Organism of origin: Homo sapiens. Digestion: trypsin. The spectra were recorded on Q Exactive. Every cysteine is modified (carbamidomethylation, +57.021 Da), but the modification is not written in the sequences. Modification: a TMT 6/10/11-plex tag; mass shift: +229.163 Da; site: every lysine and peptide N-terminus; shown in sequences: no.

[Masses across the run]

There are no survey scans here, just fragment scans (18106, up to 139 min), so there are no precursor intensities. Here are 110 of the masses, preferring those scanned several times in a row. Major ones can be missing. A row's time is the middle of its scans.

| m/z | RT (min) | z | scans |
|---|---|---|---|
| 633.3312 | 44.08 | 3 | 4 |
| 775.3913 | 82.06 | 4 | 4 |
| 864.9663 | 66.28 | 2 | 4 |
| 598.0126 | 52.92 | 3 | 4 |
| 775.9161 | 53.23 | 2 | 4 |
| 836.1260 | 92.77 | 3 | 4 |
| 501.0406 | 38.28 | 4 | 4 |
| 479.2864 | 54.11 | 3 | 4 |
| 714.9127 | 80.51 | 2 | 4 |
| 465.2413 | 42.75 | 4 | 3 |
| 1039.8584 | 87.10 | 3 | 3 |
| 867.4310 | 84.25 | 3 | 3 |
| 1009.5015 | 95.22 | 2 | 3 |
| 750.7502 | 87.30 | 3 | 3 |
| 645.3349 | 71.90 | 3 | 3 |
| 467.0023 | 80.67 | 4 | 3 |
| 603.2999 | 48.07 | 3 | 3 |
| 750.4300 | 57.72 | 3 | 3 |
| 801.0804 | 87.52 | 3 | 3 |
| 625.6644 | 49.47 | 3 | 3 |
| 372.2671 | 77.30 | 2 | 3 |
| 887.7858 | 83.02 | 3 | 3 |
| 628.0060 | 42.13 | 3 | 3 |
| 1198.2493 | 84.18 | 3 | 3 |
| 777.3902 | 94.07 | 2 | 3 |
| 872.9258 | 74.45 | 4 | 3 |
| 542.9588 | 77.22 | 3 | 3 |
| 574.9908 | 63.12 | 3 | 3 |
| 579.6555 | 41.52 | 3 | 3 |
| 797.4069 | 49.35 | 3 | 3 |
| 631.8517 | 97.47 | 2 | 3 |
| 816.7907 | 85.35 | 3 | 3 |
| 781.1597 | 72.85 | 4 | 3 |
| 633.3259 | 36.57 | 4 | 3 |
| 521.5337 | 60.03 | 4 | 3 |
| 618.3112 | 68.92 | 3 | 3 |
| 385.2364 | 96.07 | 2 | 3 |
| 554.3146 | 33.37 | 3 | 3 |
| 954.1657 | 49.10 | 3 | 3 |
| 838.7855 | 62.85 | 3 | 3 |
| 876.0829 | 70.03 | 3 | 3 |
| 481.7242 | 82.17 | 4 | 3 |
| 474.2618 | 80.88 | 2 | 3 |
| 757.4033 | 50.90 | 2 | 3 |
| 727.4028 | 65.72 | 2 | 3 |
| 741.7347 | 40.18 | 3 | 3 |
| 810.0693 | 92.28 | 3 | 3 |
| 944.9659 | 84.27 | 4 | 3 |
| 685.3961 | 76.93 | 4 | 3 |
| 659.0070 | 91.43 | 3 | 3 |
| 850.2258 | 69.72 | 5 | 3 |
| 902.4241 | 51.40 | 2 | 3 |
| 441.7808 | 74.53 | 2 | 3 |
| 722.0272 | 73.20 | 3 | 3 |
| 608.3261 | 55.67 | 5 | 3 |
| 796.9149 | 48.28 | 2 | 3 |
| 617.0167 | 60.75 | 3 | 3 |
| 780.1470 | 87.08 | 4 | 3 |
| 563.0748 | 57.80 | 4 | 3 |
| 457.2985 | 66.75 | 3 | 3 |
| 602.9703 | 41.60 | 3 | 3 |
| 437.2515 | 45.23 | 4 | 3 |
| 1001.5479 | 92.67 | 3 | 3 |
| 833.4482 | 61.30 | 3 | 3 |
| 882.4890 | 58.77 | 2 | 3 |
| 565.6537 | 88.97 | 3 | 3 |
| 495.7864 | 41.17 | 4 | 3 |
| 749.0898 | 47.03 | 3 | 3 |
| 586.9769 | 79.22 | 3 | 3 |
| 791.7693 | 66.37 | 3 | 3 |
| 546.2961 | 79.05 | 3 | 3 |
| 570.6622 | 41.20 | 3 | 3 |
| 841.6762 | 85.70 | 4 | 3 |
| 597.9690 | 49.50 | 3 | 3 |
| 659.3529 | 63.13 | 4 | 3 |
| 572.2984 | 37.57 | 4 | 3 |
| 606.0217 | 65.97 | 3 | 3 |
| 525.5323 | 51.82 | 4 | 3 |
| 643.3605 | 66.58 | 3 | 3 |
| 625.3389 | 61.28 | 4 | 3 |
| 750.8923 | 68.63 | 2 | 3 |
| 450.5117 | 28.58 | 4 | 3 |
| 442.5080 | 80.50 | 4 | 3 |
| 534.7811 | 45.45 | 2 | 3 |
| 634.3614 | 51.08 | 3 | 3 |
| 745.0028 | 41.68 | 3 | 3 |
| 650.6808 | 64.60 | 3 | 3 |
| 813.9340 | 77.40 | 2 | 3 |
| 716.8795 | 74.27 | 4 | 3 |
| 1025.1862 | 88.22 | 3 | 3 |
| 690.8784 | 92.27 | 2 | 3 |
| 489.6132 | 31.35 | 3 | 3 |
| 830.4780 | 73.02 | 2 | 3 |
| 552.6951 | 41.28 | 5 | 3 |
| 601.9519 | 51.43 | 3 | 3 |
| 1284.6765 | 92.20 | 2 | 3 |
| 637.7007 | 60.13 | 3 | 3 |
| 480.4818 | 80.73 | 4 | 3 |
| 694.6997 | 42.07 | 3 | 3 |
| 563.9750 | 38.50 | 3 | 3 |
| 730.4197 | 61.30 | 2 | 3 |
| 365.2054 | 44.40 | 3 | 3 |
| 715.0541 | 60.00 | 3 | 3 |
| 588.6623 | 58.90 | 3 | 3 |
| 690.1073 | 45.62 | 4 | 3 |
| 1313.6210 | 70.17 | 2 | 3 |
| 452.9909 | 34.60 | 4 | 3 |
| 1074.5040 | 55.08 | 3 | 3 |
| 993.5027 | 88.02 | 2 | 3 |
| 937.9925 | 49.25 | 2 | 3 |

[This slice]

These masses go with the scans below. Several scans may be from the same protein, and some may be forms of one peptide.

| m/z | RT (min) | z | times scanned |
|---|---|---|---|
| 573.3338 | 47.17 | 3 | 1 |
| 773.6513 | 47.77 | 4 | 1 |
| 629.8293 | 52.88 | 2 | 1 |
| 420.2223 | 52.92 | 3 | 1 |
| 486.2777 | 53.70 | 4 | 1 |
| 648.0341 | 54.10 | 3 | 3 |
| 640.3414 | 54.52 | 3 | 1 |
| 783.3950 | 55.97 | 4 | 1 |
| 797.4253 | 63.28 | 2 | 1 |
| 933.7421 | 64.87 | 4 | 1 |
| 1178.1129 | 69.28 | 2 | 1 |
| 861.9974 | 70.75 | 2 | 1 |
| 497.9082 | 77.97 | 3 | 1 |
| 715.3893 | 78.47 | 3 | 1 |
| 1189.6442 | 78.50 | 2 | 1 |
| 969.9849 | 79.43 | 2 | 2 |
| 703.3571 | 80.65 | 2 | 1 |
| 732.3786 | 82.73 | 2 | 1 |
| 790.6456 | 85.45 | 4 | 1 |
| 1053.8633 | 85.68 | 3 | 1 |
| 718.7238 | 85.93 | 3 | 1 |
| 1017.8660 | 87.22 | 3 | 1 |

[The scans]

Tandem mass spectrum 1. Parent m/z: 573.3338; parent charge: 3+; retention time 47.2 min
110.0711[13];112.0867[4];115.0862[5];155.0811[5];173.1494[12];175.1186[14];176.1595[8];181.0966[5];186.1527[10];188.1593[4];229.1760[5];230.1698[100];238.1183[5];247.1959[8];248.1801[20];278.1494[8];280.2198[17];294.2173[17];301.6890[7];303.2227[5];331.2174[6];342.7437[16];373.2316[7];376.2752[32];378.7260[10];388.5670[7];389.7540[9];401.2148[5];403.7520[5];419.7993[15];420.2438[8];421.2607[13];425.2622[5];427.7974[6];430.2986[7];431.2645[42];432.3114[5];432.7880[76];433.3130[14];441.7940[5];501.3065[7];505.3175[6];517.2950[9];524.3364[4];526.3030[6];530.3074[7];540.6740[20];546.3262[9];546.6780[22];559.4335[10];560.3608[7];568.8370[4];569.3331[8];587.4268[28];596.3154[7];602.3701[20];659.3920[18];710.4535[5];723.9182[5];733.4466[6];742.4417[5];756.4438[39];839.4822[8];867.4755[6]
Candidate peptides:
#1 KPPT(+79.97)PGPEK (99%)
Protein: Uncharacterized protein C15orf39 (C15orf39, Q6ZRI6)
Annotation: 230.1698 is cleaved tag | 294.2173 is b1++ | 301.6890 is y3++ | 342.7437 is b2++ | 376.2752 is y1 | 378.7260 is y5++ | 420.2438 is y6-H3PO4++ | 432.7880 is b4-H3PO4++ | 505.3175 is y2 | 517.2950 is y8-H3PO4++ | 530.3074 is b5++ | 540.6740 is p-H3PO4+++ | 559.4335 is a1 | 587.4268 is b1 | 602.3701 is y3 | 659.3920 is y4 | 756.4438 is y5 | 839.4822 is y6-H3PO4

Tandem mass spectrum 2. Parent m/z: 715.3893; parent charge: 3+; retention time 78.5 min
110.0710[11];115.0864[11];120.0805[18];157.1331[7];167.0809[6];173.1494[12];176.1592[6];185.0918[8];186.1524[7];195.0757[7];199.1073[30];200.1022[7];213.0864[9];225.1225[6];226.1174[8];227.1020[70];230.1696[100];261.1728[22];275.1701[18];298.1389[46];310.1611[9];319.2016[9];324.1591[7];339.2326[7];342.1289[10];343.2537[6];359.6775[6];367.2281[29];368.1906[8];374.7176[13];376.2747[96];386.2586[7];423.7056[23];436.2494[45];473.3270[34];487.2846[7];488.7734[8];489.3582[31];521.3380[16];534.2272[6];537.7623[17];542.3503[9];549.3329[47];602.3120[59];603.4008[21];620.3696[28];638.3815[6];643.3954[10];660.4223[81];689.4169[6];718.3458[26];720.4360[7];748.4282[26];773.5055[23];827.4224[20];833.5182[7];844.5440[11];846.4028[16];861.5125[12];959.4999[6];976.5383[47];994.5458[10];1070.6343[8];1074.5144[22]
Candidate peptides:
#1 HS(+79.97)IAQLDPEALGNIK (99%)
Protein: Borealin (CDCA8, Q53HL2)
Annotation: 110.0710 is imm. H | 185.0918 is internal DP-CO | 199.1073 is internal PE-CO | 200.1022 is internal AQ | 213.0864 is internal DP | 227.1020 is internal PE | 230.1696 is cleaved tag | 275.1701 is b3-H3PO4++ | 298.1389 is internal PEA | 324.1591 is b3++ | 339.2326 is a1 | 342.1289 is internal DPE | 359.6775 is b4++ | 367.2281 is b1 | 374.7176 is b5-H3PO4++ | 376.2747 is y1 | 423.7056 is b5++ | 436.2494 is b2-H3PO4 | 488.7734 is b7-H3PO4++ | 489.3582 is y2 | 534.2272 is b2 | 537.7623 is b7++ | 549.3329 is b3-H3PO4 | 603.4008 is y3 | 620.3696 is b4-H3PO4 | 643.3954 is y4-NH3 | 660.4223 is y4 | 718.3458 is b4 | 748.4282 is b5-H3PO4 | 773.5055 is y5 | 844.5440 is y6 | 846.4028 is b5 | 861.5125 is b6-H3PO4 | 976.5383 is b7-H3PO4 | 1070.6343 is y8 | 1074.5144 is b7

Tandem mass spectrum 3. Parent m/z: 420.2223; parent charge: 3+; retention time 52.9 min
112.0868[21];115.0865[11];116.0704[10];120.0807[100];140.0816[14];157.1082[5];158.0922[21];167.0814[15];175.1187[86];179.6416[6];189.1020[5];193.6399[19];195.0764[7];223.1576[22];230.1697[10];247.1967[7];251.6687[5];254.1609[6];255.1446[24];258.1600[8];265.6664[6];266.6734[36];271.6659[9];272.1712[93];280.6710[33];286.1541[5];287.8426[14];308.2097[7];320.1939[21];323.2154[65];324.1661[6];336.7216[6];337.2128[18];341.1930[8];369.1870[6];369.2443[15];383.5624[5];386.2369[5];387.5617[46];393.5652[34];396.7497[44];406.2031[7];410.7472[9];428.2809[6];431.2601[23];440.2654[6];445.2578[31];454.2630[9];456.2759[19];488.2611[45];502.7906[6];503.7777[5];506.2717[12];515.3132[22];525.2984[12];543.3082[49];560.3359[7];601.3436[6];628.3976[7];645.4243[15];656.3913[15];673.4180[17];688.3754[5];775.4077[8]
Candidate peptides:
#1 RSSLFS(+79.97)PR (99%)
Protein: [F-actin]-monooxygenase MICAL3 (MICAL3, Q7RTP6)
Annotation: 112.0868 is imm. R-NH3 | 120.0807 is imm. F | 157.1082 is y1-H2O | 158.0922 is y1-NH3 | 175.1187 is y1 | 193.6399 is b1++ | 230.1697 is cleaved tag | 254.1609 is y2-H2O | 255.1446 is y2-NH3 | 271.6659 is b3-H2O++ | 272.1712 is y2 | 280.6710 is b3++ | 337.2128 is b4++ | 341.1930 is y3-H3PO4 | 387.5617 is p-H3PO4+++ | 410.7472 is b5++ | 445.2578 is b6-H3PO4++ | 456.2759 is b2-NH3 | 488.2611 is y4-H3PO4 | 543.3082 is b3-NH3 | 560.3359 is b3 | 601.3436 is y5-H3PO4 | 645.4243 is a4 | 656.3913 is b4-NH3 | 673.4180 is b4 | 688.3754 is y6-H3PO4 | 775.4077 is y7-H3PO4

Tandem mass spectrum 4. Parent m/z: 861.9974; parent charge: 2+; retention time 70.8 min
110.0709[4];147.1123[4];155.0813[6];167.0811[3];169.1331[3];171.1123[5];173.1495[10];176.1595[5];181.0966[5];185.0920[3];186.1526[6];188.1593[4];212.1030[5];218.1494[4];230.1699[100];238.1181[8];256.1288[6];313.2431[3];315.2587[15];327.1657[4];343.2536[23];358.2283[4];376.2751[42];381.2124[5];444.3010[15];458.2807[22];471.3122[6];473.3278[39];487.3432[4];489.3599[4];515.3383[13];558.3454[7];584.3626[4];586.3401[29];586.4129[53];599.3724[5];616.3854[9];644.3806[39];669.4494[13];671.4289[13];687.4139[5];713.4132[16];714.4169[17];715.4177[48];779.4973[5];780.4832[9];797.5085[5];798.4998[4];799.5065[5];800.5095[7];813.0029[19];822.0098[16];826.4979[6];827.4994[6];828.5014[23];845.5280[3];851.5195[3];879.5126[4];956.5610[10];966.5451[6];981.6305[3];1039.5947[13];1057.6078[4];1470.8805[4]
Candidate peptides:
#1 LTAEAIQT(+79.97)PLK (99%)
Protein: Borealin (CDCA8, Q53HL2)
Annotation: 230.1699 is cleaved tag | 315.2587 is a1 | 343.2536 is b1 | 376.2751 is y1 | 444.3010 is b2 | 487.3432 is a3 | 489.3599 is y2 | 515.3383 is b3 | 586.4129 is y3 | 616.3854 is a4 | 644.3806 is b4 | 669.4494 is y4-H3PO4 | 715.4177 is b5 | 797.5085 is y5-H3PO4 | 800.5095 is a6 | 813.0029 is p-H3PO4++ | 828.5014 is b6 | 956.5610 is b7 | 981.6305 is y7-H3PO4 | 1039.5947 is b8-H3PO4

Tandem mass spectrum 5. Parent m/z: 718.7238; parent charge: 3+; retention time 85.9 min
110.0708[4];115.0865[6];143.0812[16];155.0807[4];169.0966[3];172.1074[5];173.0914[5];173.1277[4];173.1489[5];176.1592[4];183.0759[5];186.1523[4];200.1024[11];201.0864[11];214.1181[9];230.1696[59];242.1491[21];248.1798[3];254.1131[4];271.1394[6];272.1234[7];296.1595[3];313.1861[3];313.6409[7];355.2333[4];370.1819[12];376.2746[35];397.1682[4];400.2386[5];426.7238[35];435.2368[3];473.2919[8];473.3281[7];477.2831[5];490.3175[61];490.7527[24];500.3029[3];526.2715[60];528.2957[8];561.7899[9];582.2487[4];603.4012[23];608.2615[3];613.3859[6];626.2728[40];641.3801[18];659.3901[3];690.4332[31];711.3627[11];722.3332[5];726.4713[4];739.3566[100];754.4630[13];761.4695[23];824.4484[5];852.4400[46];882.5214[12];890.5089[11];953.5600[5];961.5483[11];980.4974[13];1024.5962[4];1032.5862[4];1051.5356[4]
Candidate peptides:
#1 S(+79.97)TQLLQAAAAEASLNK (90%)
#2 ST(+79.97)QLLQAAAAEASLNK (10%)
Protein: AP2-associated protein kinase 1 (AAK1, Q2M2I8)
Annotation, assuming the first: 115.0865 is internal AA-CO | 143.0812 is internal AA | 172.1074 is internal QA-CO | 173.0914 is internal AE-CO | 183.0759 is internal AE-H2O | 200.1024 is internal QA | 201.0864 is internal AE | 214.1181 is internal AAA | 230.1696 is cleaved tag | 242.1491 is internal QL | 254.1131 is internal AAE-H2O | 271.1394 is internal QAA | 272.1234 is internal AAE | 313.1861 is internal LQA | 355.2333 is internal QLL | 376.2746 is y1 | 397.1682 is b1 | 400.2386 is b2-H3PO4 | 473.2919 is y2-NH3 | 490.3175 is y2 | 528.2957 is b3-H3PO4 | 603.4012 is y3 | 608.2615 is b3-H2O | 626.2728 is b3 | 641.3801 is b4-H3PO4 | 690.4332 is y4 | 711.3627 is a4 | 722.3332 is b4-NH3 | 739.3566 is b4 | 754.4630 is b5-H3PO4 | 761.4695 is y5 | 824.4484 is a5 | 852.4400 is b5 | 882.5214 is b6-H3PO4 | 890.5089 is y6 | 953.5600 is b7-H3PO4 | 961.5483 is y7 | 980.4974 is b6 | 1024.5962 is b8-H3PO4 | 1032.5862 is y8 | 1051.5356 is b7

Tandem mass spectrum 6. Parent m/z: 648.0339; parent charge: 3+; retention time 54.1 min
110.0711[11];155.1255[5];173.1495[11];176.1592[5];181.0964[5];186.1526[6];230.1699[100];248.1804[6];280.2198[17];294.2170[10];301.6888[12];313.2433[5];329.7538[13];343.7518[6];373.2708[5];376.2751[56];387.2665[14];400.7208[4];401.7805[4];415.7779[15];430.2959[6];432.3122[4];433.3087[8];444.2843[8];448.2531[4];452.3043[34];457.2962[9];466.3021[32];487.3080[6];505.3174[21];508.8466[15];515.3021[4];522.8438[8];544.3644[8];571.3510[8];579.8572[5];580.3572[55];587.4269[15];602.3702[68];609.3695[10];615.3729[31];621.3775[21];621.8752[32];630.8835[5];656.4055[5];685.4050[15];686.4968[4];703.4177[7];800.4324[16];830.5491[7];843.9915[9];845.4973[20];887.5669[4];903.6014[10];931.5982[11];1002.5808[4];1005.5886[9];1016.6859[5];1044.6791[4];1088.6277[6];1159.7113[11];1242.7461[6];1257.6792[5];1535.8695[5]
Candidate peptides:
#1 KVSGTLDT(+79.97)PEK (99%)
Protein: MKI67 FHA domain-interacting nucleolar phosphoprotein (NIFK, Q9BYG3)
Annotation: 230.1699 is cleaved tag | 294.2170 is b1++ | 301.6888 is y3++ | 343.7518 is b2++ | 376.2751 is y1 | 387.2665 is b3++ | 400.7208 is y5-H3PO4++ | 415.7779 is b4++ | 457.2962 is b5-H2O++ | 466.3021 is b5++ | 487.3080 is y2-H2O | 505.3174 is y2 | 522.8438 is b6++ | 571.3510 is b7-H2O++ | 580.3572 is b7++ | 587.4269 is b1 | 602.3702 is y3 | 615.3729 is p-H3PO4+++ | 621.8752 is b8-H3PO4++ | 685.4050 is y4-H3PO4 | 686.4968 is b2 | 800.4324 is y5-H3PO4 | 830.5491 is b4 | 903.6014 is a5 | 931.5982 is b5 | 1016.6859 is a6 | 1044.6791 is b6 | 1159.7113 is b7 | 1242.7461 is b8-H3PO4 | 1257.6792 is y10-H3PO4

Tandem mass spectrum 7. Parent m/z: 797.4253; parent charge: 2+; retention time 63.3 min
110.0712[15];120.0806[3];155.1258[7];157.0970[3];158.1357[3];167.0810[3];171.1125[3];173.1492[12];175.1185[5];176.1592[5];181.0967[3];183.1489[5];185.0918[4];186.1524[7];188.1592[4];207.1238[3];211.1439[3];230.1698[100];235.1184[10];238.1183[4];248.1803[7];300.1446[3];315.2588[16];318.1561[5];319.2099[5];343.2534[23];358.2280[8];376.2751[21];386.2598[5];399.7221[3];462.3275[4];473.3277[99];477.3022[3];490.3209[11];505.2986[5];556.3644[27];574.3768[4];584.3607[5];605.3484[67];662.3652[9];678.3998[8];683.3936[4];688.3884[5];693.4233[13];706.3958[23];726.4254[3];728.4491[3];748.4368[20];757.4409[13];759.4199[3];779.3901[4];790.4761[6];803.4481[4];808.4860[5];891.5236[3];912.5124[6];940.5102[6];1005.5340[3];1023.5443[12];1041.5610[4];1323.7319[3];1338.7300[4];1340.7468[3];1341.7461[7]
Candidate peptides:
#1 LFDTPHT(+79.97)PK (99%)
Protein: Wee1-like protein kinase (WEE1, P30291)
Annotation: 110.0712 is imm. H | 120.0806 is imm. F | 207.1238 is internal PH-CO | 230.1698 is cleaved tag | 235.1184 is internal PH | 315.2588 is a1 | 343.2534 is b1 | 376.2751 is y1 | 462.3275 is a2 | 473.3277 is y2 | 490.3209 is b2 | 556.3644 is y3-H3PO4 | 605.3484 is b3 | 678.3998 is a4 | 688.3884 is b4-H2O | 693.4233 is y4-H3PO4 | 706.3958 is b4 | 748.4368 is p-H3PO4++ | 790.4761 is y5-H3PO4 | 803.4481 is b5 | 891.5236 is y6-H3PO4 | 912.5124 is a6 | 940.5102 is b6 | 1023.5443 is b7-H3PO4

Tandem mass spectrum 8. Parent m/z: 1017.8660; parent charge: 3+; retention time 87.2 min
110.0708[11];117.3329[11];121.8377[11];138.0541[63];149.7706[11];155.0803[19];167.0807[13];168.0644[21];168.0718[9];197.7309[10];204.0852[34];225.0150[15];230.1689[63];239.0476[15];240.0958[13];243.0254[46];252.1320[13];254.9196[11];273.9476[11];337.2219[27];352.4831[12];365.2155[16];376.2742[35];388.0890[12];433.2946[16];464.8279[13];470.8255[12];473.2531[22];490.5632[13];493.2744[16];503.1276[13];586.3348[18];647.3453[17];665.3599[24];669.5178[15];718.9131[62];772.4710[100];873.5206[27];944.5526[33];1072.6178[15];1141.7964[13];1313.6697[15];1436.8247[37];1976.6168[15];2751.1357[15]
Candidate peptides:
#1 SSS(+79.97)LNSTDSGSGLLPPGLQATPELGK (30%)
#2 SS(+79.97)SLNSTDSGSGLLPPGLQATPELGK (20%)
#3 SSSLNS(+79.97)TDSGSGLLPPGLQATPELGK (20%)
#4 S(+79.97)SSLNSTDSGSGLLPPGLQATPELGK (10%)
Protein: Tectonin beta-propeller repeat-containing protein 2 (TECPR2, O15040), if the peptide is right
Annotation, assuming the first: 230.1689 is cleaved tag | 252.1320 is internal PPG | 365.2155 is internal LPPG | 376.2742 is y1 | 433.2946 is y2 | 473.2531 is b3-H3PO4 | 493.2744 is internal PPGLQ | 586.3348 is b4-H3PO4 | 718.9131 is y12++ | 772.4710 is y5 | 873.5206 is y6 | 944.5526 is y7 | 1072.6178 is y8 | 1436.8247 is y12

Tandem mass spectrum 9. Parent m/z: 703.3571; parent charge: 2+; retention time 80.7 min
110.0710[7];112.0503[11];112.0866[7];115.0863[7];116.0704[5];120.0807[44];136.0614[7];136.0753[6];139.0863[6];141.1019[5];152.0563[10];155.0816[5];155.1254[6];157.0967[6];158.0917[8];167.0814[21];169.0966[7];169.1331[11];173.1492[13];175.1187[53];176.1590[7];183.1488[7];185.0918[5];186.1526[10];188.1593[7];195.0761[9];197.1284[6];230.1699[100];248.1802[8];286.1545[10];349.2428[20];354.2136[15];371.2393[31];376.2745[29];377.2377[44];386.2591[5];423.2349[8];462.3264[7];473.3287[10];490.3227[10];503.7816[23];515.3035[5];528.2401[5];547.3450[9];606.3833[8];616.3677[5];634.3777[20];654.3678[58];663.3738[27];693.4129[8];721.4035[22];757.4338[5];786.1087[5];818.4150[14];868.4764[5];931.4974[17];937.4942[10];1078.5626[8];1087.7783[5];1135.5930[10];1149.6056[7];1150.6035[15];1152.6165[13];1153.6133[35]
Candidate peptides:
#1 FLGSSFS(+79.97)PVR (98%)
Protein: Wee1-like protein kinase (WEE1, P30291)
Annotation: 112.0866 is imm. R-NH3 | 120.0807 is imm. F | 158.0917 is y1-NH3 | 169.1331 is internal PV-CO | 175.1187 is y1 | 197.1284 is internal PV | 230.1699 is cleaved tag | 349.2428 is a1 | 354.2136 is y3-NH3 | 371.2393 is y3 | 377.2377 is b1 | 462.3264 is a2 | 490.3227 is b2 | 547.3450 is b3 | 606.3833 is a4 | 616.3677 is b4-H2O | 634.3777 is b4 | 654.3678 is p-H3PO4++ | 693.4129 is a5 | 721.4035 is b5 | 818.4150 is y8-H3PO4 | 868.4764 is b6 | 931.4974 is y9-H3PO4 | 937.4942 is b7-H3PO4

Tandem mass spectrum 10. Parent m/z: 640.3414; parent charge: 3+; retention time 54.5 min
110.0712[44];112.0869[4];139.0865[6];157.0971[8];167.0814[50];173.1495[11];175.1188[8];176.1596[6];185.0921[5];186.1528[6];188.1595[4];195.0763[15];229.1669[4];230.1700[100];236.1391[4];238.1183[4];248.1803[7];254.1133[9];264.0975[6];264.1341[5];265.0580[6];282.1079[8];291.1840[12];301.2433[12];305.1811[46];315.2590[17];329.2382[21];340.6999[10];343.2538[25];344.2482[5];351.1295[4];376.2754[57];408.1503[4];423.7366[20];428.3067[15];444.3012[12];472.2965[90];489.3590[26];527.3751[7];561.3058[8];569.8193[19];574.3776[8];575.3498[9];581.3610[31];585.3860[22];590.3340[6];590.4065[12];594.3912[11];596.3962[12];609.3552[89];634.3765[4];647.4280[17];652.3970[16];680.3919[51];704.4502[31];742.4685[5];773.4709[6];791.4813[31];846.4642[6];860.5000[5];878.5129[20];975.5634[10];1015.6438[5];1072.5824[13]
Candidate peptides:
#1 IEHAPS(+79.97)PSSGGTLK (99%)
Protein: Cyclin-dependent kinase 13 (CDK13, Q14004)
Annotation: 110.0712 is imm. H | 157.0971 is internal PS-CO | 167.0814 is internal PS-H2O | 185.0921 is internal PS | 230.1700 is cleaved tag | 265.0580 is internal PS(+79.97) | 305.1811 is b3++ | 315.2590 is a1 | 340.6999 is b4++ | 343.2538 is b1 | 376.2754 is y1 | 423.7366 is b6-H3PO4++ | 444.3012 is a2 | 472.2965 is b2 | 489.3590 is y2 | 581.3610 is a3 | 590.4065 is y3 | 609.3552 is b3 | 647.4280 is y4 | 652.3970 is a4 | 680.3919 is b4 | 704.4502 is y5 | 773.4709 is y6-H2O | 791.4813 is y6 | 846.4642 is b6-H3PO4 | 860.5000 is y7-H2O | 878.5129 is y7 | 975.5634 is y8

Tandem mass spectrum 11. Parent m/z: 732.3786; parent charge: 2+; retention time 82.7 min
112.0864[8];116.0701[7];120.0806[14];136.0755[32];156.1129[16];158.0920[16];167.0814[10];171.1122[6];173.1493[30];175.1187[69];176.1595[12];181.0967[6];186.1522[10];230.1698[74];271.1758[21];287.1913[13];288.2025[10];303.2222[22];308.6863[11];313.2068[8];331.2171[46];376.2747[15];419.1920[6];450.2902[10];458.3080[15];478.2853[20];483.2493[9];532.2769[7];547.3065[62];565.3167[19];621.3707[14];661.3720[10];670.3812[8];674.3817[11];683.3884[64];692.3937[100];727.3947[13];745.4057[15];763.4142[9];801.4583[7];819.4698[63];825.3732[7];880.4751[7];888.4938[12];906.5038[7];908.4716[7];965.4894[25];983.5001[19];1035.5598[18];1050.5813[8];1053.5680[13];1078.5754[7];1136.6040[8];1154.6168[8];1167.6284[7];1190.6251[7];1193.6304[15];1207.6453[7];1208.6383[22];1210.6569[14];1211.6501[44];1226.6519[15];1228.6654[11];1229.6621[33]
Candidate peptides:
#1 TFS(+79.97)PTYGLLR (95%)
Protein: Synemin (SYNM, O15061)
Annotation: 112.0864 is imm. R-NH3 | 120.0806 is imm. F | 136.0755 is imm. Y | 158.0920 is y1-NH3 | 171.1122 is internal GL | 175.1187 is y1 | 230.1698 is cleaved tag | 271.1758 is y2-NH3 | 288.2025 is y2 | 303.2222 is a1 | 331.2171 is b1 | 419.1920 is internal PTYG | 450.2902 is a2 | 458.3080 is y4 | 478.2853 is b2 | 532.2769 is internal PTYGL | 547.3065 is b3-H3PO4 | 621.3707 is y5 | 683.3884 is p-H3PO4++ | 745.4057 is b5-H3PO4 | 801.4583 is y7-H2O | 819.4698 is y7 | 825.3732 is b5-H2O | 888.4938 is y8-H3PO4 | 908.4716 is b6-H3PO4 | 965.4894 is b7-H3PO4 | 1035.5598 is y9-H3PO4 | 1078.5754 is b8-H3PO4

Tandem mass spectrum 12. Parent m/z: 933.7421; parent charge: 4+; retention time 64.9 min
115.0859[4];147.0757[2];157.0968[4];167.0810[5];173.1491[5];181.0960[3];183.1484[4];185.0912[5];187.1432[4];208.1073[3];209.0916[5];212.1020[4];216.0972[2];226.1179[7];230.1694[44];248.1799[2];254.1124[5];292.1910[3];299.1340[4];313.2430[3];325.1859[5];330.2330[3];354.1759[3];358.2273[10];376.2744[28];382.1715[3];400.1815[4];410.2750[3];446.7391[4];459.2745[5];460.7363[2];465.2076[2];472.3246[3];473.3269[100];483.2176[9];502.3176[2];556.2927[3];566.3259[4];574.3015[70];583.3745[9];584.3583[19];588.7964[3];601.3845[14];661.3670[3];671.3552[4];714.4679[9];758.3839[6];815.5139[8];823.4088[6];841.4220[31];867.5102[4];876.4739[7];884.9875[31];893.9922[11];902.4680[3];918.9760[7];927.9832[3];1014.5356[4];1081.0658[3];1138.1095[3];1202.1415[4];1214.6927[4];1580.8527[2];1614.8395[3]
Candidate peptides:
#1 QTDPST(+79.97)PQQESSKPLGGIQPSSQTIQPK (75%)
#2 QTDPSTPQQES(+79.97)SKPLGGIQPSSQTIQPK (5%)
#3 QTDPSTPQQESS(+79.97)KPLGGIQPSSQTIQPK (5%)
Protein: Cyclin-dependent kinase 13 (CDK13, Q14004)
Annotation, assuming the first: 157.0968 is internal PS-CO | 167.0810 is internal PS-H2O | 185.0912 is internal PS | 216.0972 is internal SQ | 226.1179 is internal PQ | 230.1694 is cleaved tag | 325.1859 is internal PLGG | 330.2330 is a1 | 354.1759 is internal PQQ | 358.2273 is b1 | 376.2744 is y1 | 400.1815 is internal QPSS | 459.2745 is b2 | 473.3269 is y2 | 483.2176 is internal PQQE | 556.2927 is b3-H2O | 566.3259 is internal PLGGIQ | 574.3015 is b3 | 583.3745 is y3-H2O | 584.3583 is y3-NH3 | 601.3845 is y3 | 661.3670 is internal ESSK | 671.3552 is b4 | 714.4679 is y4 | 758.3839 is b5 | 815.5139 is y5 | 841.4220 is b6-H3PO4 | 927.9832 is b13-H3PO4++ | 1214.6927 is y9

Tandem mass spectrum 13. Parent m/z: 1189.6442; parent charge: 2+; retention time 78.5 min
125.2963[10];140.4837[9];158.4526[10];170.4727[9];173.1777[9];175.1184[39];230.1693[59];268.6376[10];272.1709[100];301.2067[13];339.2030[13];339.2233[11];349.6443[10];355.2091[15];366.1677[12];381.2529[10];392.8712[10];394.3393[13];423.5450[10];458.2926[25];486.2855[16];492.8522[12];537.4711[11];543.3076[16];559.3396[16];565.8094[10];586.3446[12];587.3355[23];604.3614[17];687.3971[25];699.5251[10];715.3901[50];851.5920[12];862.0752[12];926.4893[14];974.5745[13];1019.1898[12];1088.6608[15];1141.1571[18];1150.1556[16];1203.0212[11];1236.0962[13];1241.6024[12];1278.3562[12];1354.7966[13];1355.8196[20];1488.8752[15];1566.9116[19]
Candidate peptides:
#1 AGQTQPNPGILPIQPALT(+79.97)PR (90%)
Protein: AP2-associated protein kinase 1 (AAK1, Q2M2I8)
Annotation: 175.1184 is y1 | 230.1693 is cleaved tag | 272.1709 is y2 | 301.2067 is b1 | 339.2030 is internal PIQ | 355.2091 is y3-H3PO4 | 458.2926 is a3 | 486.2855 is b3 | 559.3396 is a4 | 587.3355 is b4 | 687.3971 is a5 | 715.3901 is b5 | 926.4893 is b7 | 974.5745 is y9-H3PO4

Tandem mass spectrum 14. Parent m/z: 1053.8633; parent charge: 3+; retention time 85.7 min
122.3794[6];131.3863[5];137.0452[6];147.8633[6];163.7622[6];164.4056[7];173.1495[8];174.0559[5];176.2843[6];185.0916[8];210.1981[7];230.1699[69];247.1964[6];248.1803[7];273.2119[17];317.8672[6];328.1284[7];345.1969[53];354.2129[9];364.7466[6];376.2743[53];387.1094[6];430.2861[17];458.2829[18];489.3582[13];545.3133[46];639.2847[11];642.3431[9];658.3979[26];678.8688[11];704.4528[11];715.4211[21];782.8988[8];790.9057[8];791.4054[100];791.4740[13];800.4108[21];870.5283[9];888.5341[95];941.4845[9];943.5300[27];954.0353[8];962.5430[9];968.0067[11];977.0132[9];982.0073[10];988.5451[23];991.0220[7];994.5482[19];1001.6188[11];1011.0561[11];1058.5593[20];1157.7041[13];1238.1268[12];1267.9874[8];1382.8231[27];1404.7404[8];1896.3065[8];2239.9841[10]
Candidate peptides:
#1 DLSLGLDDS(+79.97)RTNT(+79.97)PQGVLPSSQLK (80%)
#2 DLSLGLDDS(+79.97)RT(+79.97)NTPQGVLPSSQLK (10%)
#3 DLSLGLDDSRT(+79.97)NT(+79.97)PQGVLPSSQLK (5%)
Protein: Cyclin-dependent kinase 13 (CDK13, Q14004)
Annotation, assuming the first: 185.0916 is internal PS | 230.1699 is cleaved tag | 345.1969 is b1 | 376.2743 is y1 | 430.2861 is a2 | 458.2829 is b2 | 489.3582 is y2 | 545.3133 is b3 | 642.3431 is b10-H3PO4++ | 658.3979 is b4 | 704.4528 is y4 | 715.4211 is b5 | 791.4740 is y5 | 870.5283 is y6-H2O | 888.5341 is y6 | 943.5300 is b7 | 968.0067 is y15++ | 1001.6188 is y7 | 1058.5593 is b8 | 1157.7041 is y9 | 1382.8231 is y11

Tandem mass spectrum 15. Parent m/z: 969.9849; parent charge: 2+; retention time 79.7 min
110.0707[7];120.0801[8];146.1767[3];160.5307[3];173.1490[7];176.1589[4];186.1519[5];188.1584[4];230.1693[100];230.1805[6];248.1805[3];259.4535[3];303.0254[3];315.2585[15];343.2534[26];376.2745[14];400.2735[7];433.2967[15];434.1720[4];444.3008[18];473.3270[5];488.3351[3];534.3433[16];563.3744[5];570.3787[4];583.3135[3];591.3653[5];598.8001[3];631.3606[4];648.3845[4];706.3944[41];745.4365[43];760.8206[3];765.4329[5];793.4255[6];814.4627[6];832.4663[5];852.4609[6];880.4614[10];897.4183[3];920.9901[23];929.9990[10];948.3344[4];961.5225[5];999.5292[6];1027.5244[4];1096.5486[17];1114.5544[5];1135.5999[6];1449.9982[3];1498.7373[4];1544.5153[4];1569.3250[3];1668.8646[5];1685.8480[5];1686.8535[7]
Candidate peptides:
#1 LTFDSSFS(+79.97)PNTGK (99%)
Protein: Non-selective voltage-gated ion channel VDAC1 (VDAC1, P21796)
Annotation: 120.0801 is imm. F | 230.1693 is cleaved tag | 315.2585 is a1 | 343.2534 is b1 | 376.2745 is y1 | 433.2967 is y2 | 444.3008 is b2 | 534.3433 is y3 | 563.3744 is a3 | 591.3653 is b3 | 631.3606 is y4-NH3 | 648.3845 is y4 | 706.3944 is b4 | 745.4365 is y5 | 765.4329 is a5 | 793.4255 is b5 | 814.4627 is y6-H3PO4 | 852.4609 is a6 | 880.4614 is b6 | 920.9901 is p-H3PO4++ | 961.5225 is y7-H3PO4 | 999.5292 is a7 | 1027.5244 is b7 | 1096.5486 is b8-H3PO4 | 1135.5999 is y9-H3PO4 | 1498.7373 is y12-H3PO4

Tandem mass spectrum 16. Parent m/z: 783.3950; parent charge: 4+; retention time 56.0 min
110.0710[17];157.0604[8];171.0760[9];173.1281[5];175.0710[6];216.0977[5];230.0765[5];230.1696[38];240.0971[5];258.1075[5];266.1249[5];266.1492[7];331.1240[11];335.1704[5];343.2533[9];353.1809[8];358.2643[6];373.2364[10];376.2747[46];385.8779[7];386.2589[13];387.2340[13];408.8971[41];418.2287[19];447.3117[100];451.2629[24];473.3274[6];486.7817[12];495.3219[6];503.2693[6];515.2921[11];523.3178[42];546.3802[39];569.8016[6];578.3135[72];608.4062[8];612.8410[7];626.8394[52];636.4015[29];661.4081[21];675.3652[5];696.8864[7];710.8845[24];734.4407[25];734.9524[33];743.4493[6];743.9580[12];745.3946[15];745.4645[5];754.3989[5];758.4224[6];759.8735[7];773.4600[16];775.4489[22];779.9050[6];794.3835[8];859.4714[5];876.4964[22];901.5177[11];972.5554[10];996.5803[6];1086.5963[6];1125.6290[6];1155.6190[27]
Candidate peptides:
#1 GVHIHQAGGS(+79.97)PPASSTSSSSLTNDVAK (99%)
Protein: Regulatory-associated protein of mTOR (RPTOR, Q8N122)
Annotation: 110.0710 is imm. H | 157.0604 is internal SS-H2O | 175.0710 is internal SS | 216.0977 is internal TN | 230.0765 is internal ND | 230.1696 is cleaved tag | 266.1249 is internal HQ | 266.1492 is internal PPA | 331.1240 is internal TND | 353.1809 is internal PPAS | 358.2643 is a2 | 376.2747 is y1 | 386.2589 is b2 | 387.2340 is b5++ | 447.3117 is y2 | 451.2629 is b6++ | 486.7817 is b7++ | 495.3219 is a3 | 515.2921 is b8++ | 523.3178 is b3 | 546.3802 is y3 | 578.3135 is b10-H3PO4++ | 608.4062 is a4 | 626.8394 is b11-H3PO4++ | 636.4015 is b4 | 661.4081 is y4 | 675.3652 is b12-H3PO4++ | 710.8845 is b13-H3PO4++ | 745.4645 is a5 | 754.3989 is b14-H3PO4++ | 758.4224 is y5-NH3 | 759.8735 is b13++ | 773.4600 is b5 | 775.4489 is y5 | 794.3835 is b14-H2O++ | 859.4714 is y6-NH3 | 876.4964 is y6 | 901.5177 is b6 | 972.5554 is b7 | 1086.5963 is b9 | 1155.6190 is b10-H3PO4

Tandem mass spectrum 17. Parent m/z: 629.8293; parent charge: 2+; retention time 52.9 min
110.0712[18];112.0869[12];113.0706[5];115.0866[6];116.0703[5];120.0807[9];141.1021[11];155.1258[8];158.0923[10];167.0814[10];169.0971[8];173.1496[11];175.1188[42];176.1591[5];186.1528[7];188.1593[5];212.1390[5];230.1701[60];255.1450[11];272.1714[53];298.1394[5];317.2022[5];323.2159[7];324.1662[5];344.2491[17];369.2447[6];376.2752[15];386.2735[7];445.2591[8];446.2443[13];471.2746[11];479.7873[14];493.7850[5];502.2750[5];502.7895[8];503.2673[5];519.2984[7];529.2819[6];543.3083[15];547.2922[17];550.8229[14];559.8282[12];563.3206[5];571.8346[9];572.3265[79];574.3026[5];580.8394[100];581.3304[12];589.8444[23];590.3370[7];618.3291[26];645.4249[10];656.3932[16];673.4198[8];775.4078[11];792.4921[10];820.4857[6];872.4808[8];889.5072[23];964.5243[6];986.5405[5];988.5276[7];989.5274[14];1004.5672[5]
The same neutral mass as scan 3, at another charge and at about the same time. The peaks in common include scan 3's b4, y1 and y2.
Candidate peptides:
#1 RSSLFS(+79.97)PR (99%)
Protein: [F-actin]-monooxygenase MICAL3 (MICAL3, Q7RTP6)
Annotation: 112.0869 is imm. R-NH3 | 120.0807 is imm. F | 158.0923 is y1-NH3 | 175.1188 is y1 | 230.1701 is cleaved tag | 255.1450 is y2-NH3 | 272.1714 is y2 | 386.2735 is b1 | 445.2591 is b6-H3PO4++ | 493.7850 is b7-H3PO4++ | 543.3083 is b3-NH3 | 580.8394 is p-H3PO4++ | 645.4249 is a4 | 656.3932 is b4-NH3 | 673.4198 is b4 | 775.4078 is y7-H3PO4 | 792.4921 is a5 | 820.4857 is b5 | 889.5072 is b6-H3PO4

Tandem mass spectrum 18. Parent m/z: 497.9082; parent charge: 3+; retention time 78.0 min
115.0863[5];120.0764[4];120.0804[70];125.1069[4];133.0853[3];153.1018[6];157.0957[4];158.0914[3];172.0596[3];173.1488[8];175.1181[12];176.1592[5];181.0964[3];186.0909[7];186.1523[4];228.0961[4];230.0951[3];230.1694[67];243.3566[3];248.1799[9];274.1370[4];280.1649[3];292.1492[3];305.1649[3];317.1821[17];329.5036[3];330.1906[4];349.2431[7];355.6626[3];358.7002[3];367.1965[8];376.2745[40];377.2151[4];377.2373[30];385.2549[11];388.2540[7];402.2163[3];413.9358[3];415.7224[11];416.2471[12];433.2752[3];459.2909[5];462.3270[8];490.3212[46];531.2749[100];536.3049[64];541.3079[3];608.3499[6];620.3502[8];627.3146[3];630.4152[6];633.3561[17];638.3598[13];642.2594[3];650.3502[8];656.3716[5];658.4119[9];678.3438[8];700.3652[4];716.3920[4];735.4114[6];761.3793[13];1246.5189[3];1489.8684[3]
Candidate peptides:
#1 WDFT(+79.97)PCK (99%)
Protein: V-type proton ATPase catalytic subunit A (ATP6V1A, P38606)
Annotation: 120.0804 is imm. F | 230.1694 is cleaved tag | 317.1821 is y3++ | 358.7002 is y4-H3PO4++ | 376.2745 is y1 | 388.2540 is a1 | 416.2471 is b1 | 531.2749 is b2 | 536.3049 is y2 | 633.3561 is y3 | 650.3502 is a3 | 678.3438 is b3 | 716.3920 is y4-H3PO4 | 761.3793 is b4-H3PO4

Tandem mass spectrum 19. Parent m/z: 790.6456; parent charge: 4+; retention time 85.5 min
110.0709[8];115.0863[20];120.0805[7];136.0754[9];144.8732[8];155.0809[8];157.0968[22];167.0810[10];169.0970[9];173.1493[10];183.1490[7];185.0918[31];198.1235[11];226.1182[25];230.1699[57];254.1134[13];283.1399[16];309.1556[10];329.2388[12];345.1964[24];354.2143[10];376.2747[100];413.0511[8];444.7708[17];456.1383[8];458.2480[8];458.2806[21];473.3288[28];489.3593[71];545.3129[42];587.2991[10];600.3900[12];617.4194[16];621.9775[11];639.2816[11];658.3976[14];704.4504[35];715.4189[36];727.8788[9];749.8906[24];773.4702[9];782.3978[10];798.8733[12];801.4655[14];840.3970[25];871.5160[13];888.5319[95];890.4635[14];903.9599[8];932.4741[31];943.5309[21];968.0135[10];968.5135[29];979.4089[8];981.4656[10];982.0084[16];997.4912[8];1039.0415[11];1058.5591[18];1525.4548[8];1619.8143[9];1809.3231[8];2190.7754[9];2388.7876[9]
Candidate peptides:
#1 DLSLGLDDS(+79.97)RTNT(+79.97)PQGVLPSSQLK (70%)
#2 DLSLGLDDSRT(+79.97)NT(+79.97)PQGVLPSSQLK (30%)
Protein: Cyclin-dependent kinase 13 (CDK13, Q14004)
Annotation, assuming the first: 157.0968 is internal GV | 167.0810 is internal PS-H2O | 185.0918 is internal PS | 198.1235 is internal PQ-CO | 226.1182 is internal PQ | 230.1699 is cleaved tag | 283.1399 is internal PQG | 345.1964 is b1 | 376.2747 is y1 | 444.7708 is y6++ | 458.2806 is b2 | 489.3593 is y2 | 545.3129 is b3 | 600.3900 is y3-NH3 | 617.4194 is y3 | 658.3976 is b4 | 704.4504 is y4 | 715.4189 is b5 | 749.8906 is b12-H3PO4++ | 773.4702 is y5-H2O | 798.8733 is b12++ | 840.3970 is b13-H3PO4++ | 871.5160 is y6-NH3 | 888.5319 is y6 | 943.5309 is b7 | 968.0135 is y15++ | 981.4656 is b16-H3PO4++ | 1058.5591 is b8

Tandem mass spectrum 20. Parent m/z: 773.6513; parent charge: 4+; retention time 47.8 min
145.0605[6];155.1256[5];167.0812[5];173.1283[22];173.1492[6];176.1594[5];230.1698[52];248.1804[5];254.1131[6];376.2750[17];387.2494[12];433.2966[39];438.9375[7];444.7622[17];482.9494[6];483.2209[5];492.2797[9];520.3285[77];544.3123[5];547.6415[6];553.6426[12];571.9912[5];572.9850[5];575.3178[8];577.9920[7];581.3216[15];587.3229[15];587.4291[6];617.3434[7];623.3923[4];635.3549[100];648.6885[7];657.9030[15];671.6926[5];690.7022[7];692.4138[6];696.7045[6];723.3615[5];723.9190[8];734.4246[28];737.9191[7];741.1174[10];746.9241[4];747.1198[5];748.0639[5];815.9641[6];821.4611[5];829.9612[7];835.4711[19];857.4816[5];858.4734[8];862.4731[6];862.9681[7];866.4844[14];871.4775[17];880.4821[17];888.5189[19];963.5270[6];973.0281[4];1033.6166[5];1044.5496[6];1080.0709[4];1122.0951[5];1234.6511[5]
Candidate peptides:
#1 KADDKS(+79.97)CPSTPSSGATVDSGK (90%)
#2 KADDKSCPS(+79.97)TPSSGATVDSGK (5%)
Protein: [F-actin]-monooxygenase MICAL3 (MICAL3, Q7RTP6)
Annotation, assuming the first: 145.0605 is internal SG | 230.1698 is cleaved tag | 376.2750 is y1 | 387.2494 is b3++ | 433.2966 is y2 | 444.7622 is b4++ | 520.3285 is y3 | 587.4291 is b1 | 617.3434 is y4-H2O | 623.3923 is b5++ | 635.3549 is y4 | 657.9030 is b6-H3PO4++ | 734.4246 is y5 | 737.9191 is b7-H3PO4++ | 829.9612 is b9-H3PO4++ | 835.4711 is y6 | 880.4821 is b10-H3PO4++ | 888.5189 is b4 | 963.5270 is y8 | 1044.5496 is b14-H3PO4++ | 1080.0709 is b15-H3PO4++ | 1234.6511 is y11

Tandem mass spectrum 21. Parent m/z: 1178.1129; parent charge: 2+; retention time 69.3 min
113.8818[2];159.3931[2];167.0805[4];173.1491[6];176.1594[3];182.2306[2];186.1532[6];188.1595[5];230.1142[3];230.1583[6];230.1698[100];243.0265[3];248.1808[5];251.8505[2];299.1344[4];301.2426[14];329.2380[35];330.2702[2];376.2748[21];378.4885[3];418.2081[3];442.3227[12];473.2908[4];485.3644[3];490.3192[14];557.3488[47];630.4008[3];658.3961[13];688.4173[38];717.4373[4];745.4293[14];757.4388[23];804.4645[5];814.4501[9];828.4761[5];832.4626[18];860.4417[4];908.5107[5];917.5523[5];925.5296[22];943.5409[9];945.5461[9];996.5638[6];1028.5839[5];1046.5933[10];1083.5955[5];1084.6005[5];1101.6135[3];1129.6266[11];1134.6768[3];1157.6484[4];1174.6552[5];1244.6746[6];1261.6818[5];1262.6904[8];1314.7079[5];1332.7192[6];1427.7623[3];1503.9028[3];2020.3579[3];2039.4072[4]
Candidate peptides:
#1 VLDTSSLTQSAPAS(+79.97)PTNK (99%)
Protein: Regulatory-associated protein of mTOR (RPTOR, Q8N122)
Annotation: 230.1142 is internal TQ | 230.1698 is cleaved tag | 301.2426 is a1 | 329.2380 is b1 | 376.2748 is y1 | 442.3227 is b2 | 473.2908 is y2-NH3 | 490.3192 is y2 | 557.3488 is b3 | 630.4008 is a4 | 658.3961 is b4 | 688.4173 is y4 | 717.4373 is a5 | 745.4293 is b5 | 757.4388 is y5-H3PO4 | 804.4645 is a6 | 814.4501 is b6-H2O | 828.4761 is y6-H3PO4 | 832.4626 is b6 | 917.5523 is a7 | 925.5296 is y7-H3PO4 | 945.5461 is b7 | 996.5638 is y8-H3PO4 | 1028.5839 is b8-H2O | 1046.5933 is b8 | 1083.5955 is y9-H3PO4 | 1084.6005 is y9-H3PO4 iso1 | 1174.6552 is b9 | 1261.6818 is b10 | 1262.6904 is b10 iso1 | 1314.7079 is b11-H2O | 1332.7192 is b11

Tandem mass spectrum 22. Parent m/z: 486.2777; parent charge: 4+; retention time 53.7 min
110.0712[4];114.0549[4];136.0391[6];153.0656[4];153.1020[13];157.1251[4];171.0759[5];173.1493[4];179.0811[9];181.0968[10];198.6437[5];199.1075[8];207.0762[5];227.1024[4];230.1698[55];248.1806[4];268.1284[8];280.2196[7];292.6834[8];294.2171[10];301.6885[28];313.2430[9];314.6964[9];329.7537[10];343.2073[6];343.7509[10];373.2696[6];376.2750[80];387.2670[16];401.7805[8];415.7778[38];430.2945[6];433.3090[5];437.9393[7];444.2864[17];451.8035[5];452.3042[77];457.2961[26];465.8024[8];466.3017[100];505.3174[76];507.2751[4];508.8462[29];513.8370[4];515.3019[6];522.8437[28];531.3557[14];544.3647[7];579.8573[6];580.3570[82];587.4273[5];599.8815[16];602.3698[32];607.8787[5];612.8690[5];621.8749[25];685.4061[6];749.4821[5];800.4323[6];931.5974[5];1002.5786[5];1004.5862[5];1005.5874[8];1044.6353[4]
The same neutral mass as scan 6, at another charge and at about the same time. Recurring here: that scan's b5, b5++, b6++, b7++, y1, y2, y3 and y3++.
Candidate peptides:
#1 KVSGTLDT(+79.97)PEK (99%)
Protein: MKI67 FHA domain-interacting nucleolar phosphoprotein (NIFK, Q9BYG3)
Annotation: 199.1075 is internal PE-CO | 227.1024 is internal PE | 230.1698 is cleaved tag | 292.6834 is y3-H2O++ | 294.2171 is b1++ | 301.6885 is y3++ | 343.2073 is y4-H3PO4++ | 343.7509 is b2++ | 376.2750 is y1 | 387.2670 is b3++ | 415.7778 is b4++ | 457.2961 is b5-H2O++ | 466.3017 is b5++ | 505.3174 is y2 | 513.8370 is b6-H2O++ | 522.8437 is b6++ | 580.3570 is b7++ | 587.4273 is b1 | 602.3698 is y3 | 621.8749 is b8-H3PO4++ | 685.4061 is y4-H3PO4 | 800.4323 is y5-H3PO4 | 931.5974 is b5

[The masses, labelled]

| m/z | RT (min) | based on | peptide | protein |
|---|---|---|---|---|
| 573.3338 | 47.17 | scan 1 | KPPT(+79.97)PGPEK | C15orf39 |
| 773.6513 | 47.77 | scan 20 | KADDKS(+79.97)CPSTPSSGATVDSGK (site uncertain) | MICAL3 |
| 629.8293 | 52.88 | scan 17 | RSSLFS(+79.97)PR | MICAL3 |
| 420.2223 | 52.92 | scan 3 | RSSLFS(+79.97)PR | MICAL3 |
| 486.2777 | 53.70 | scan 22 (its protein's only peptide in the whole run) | KVSGTLDT(+79.97)PEK | NIFK (rests on one peptide) |
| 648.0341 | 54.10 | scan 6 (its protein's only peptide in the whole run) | KVSGTLDT(+79.97)PEK | NIFK (rests on one peptide) |
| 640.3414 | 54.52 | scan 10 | IEHAPS(+79.97)PSSGGTLK | CDK13 |
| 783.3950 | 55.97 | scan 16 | GVHIHQAGGS(+79.97)PPASSTSSSSLTNDVAK | RPTOR |
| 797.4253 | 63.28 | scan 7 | LFDTPHT(+79.97)PK | WEE1 |
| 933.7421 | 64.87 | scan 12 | QTDPST(+79.97)PQQESSKPLGGIQPSSQTIQPK (site uncertain) | CDK13 |
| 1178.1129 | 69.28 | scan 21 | VLDTSSLTQSAPAS(+79.97)PTNK | RPTOR |
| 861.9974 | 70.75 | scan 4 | LTAEAIQT(+79.97)PLK | CDCA8 |
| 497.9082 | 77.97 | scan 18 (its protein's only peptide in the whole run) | WDFT(+79.97)PCK | ATP6V1A (rests on one peptide) |
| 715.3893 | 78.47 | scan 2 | HS(+79.97)IAQLDPEALGNIK | CDCA8 |
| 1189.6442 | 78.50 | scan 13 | AGQTQPNPGILPIQPALT(+79.97)PR | AAK1 |
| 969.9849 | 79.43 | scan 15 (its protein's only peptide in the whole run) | LTFDSSFS(+79.97)PNTGK | VDAC1 (rests on one peptide) |
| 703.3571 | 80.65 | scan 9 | FLGSSFS(+79.97)PVR | WEE1 |
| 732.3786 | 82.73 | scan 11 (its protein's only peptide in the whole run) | TFS(+79.97)PTYGLLR | SYNM (rests on one peptide) |
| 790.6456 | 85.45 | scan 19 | DLSLGLDDS(+79.97)RTNT(+79.97)PQGVLPSSQLK (site uncertain) | CDK13 |
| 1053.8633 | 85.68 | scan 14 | DLSLGLDDS(+79.97)RTNT(+79.97)PQGVLPSSQLK (site uncertain) | CDK13 |
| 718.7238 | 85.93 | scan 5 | S(+79.97)TQLLQAAAAEASLNK (site uncertain) | AAK1 |
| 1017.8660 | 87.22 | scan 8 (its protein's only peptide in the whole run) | SSS(+79.97)LNSTDSGSGLLPPGLQATPELGK (only a guess) | TECPR2, if the peptide is right (rests on one peptide) |

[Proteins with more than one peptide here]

- Scans 2 and 4: 2 peptides of Borealin (CDCA8, Q53HL2). These scans cover residues 99-109 and 249-263 of its 280 residues.
- Scans 3, 17 and 20: 2 peptides of [F-actin]-monooxygenase MICAL3 (MICAL3, Q7RTP6). These scans cover residues 1699-1706 and 1754-1774 of its 2002 residues.
- Scans 5 and 13: 2 peptides of AP2-associated protein kinase 1 (AAK1, Q2M2I8). These scans cover residues 372-391 and 652-667 of its 961 residues.
- Scans 7 and 9: 2 peptides of Wee1-like protein kinase (WEE1, P30291). These scans cover residues 133-142 and 184-192 of its 646 residues.
- Scans 10, 12, 14 and 19: 3 peptides of Cyclin-dependent kinase 13 (CDK13, Q14004). These scans cover residues 520-533, 1046-1069 and 1142-1169 of its 1512 residues.
- Scans 16 and 21: 2 peptides of Regulatory-associated protein of mTOR (RPTOR, Q8N122). These scans cover residues 850-894 of its 1335 residues.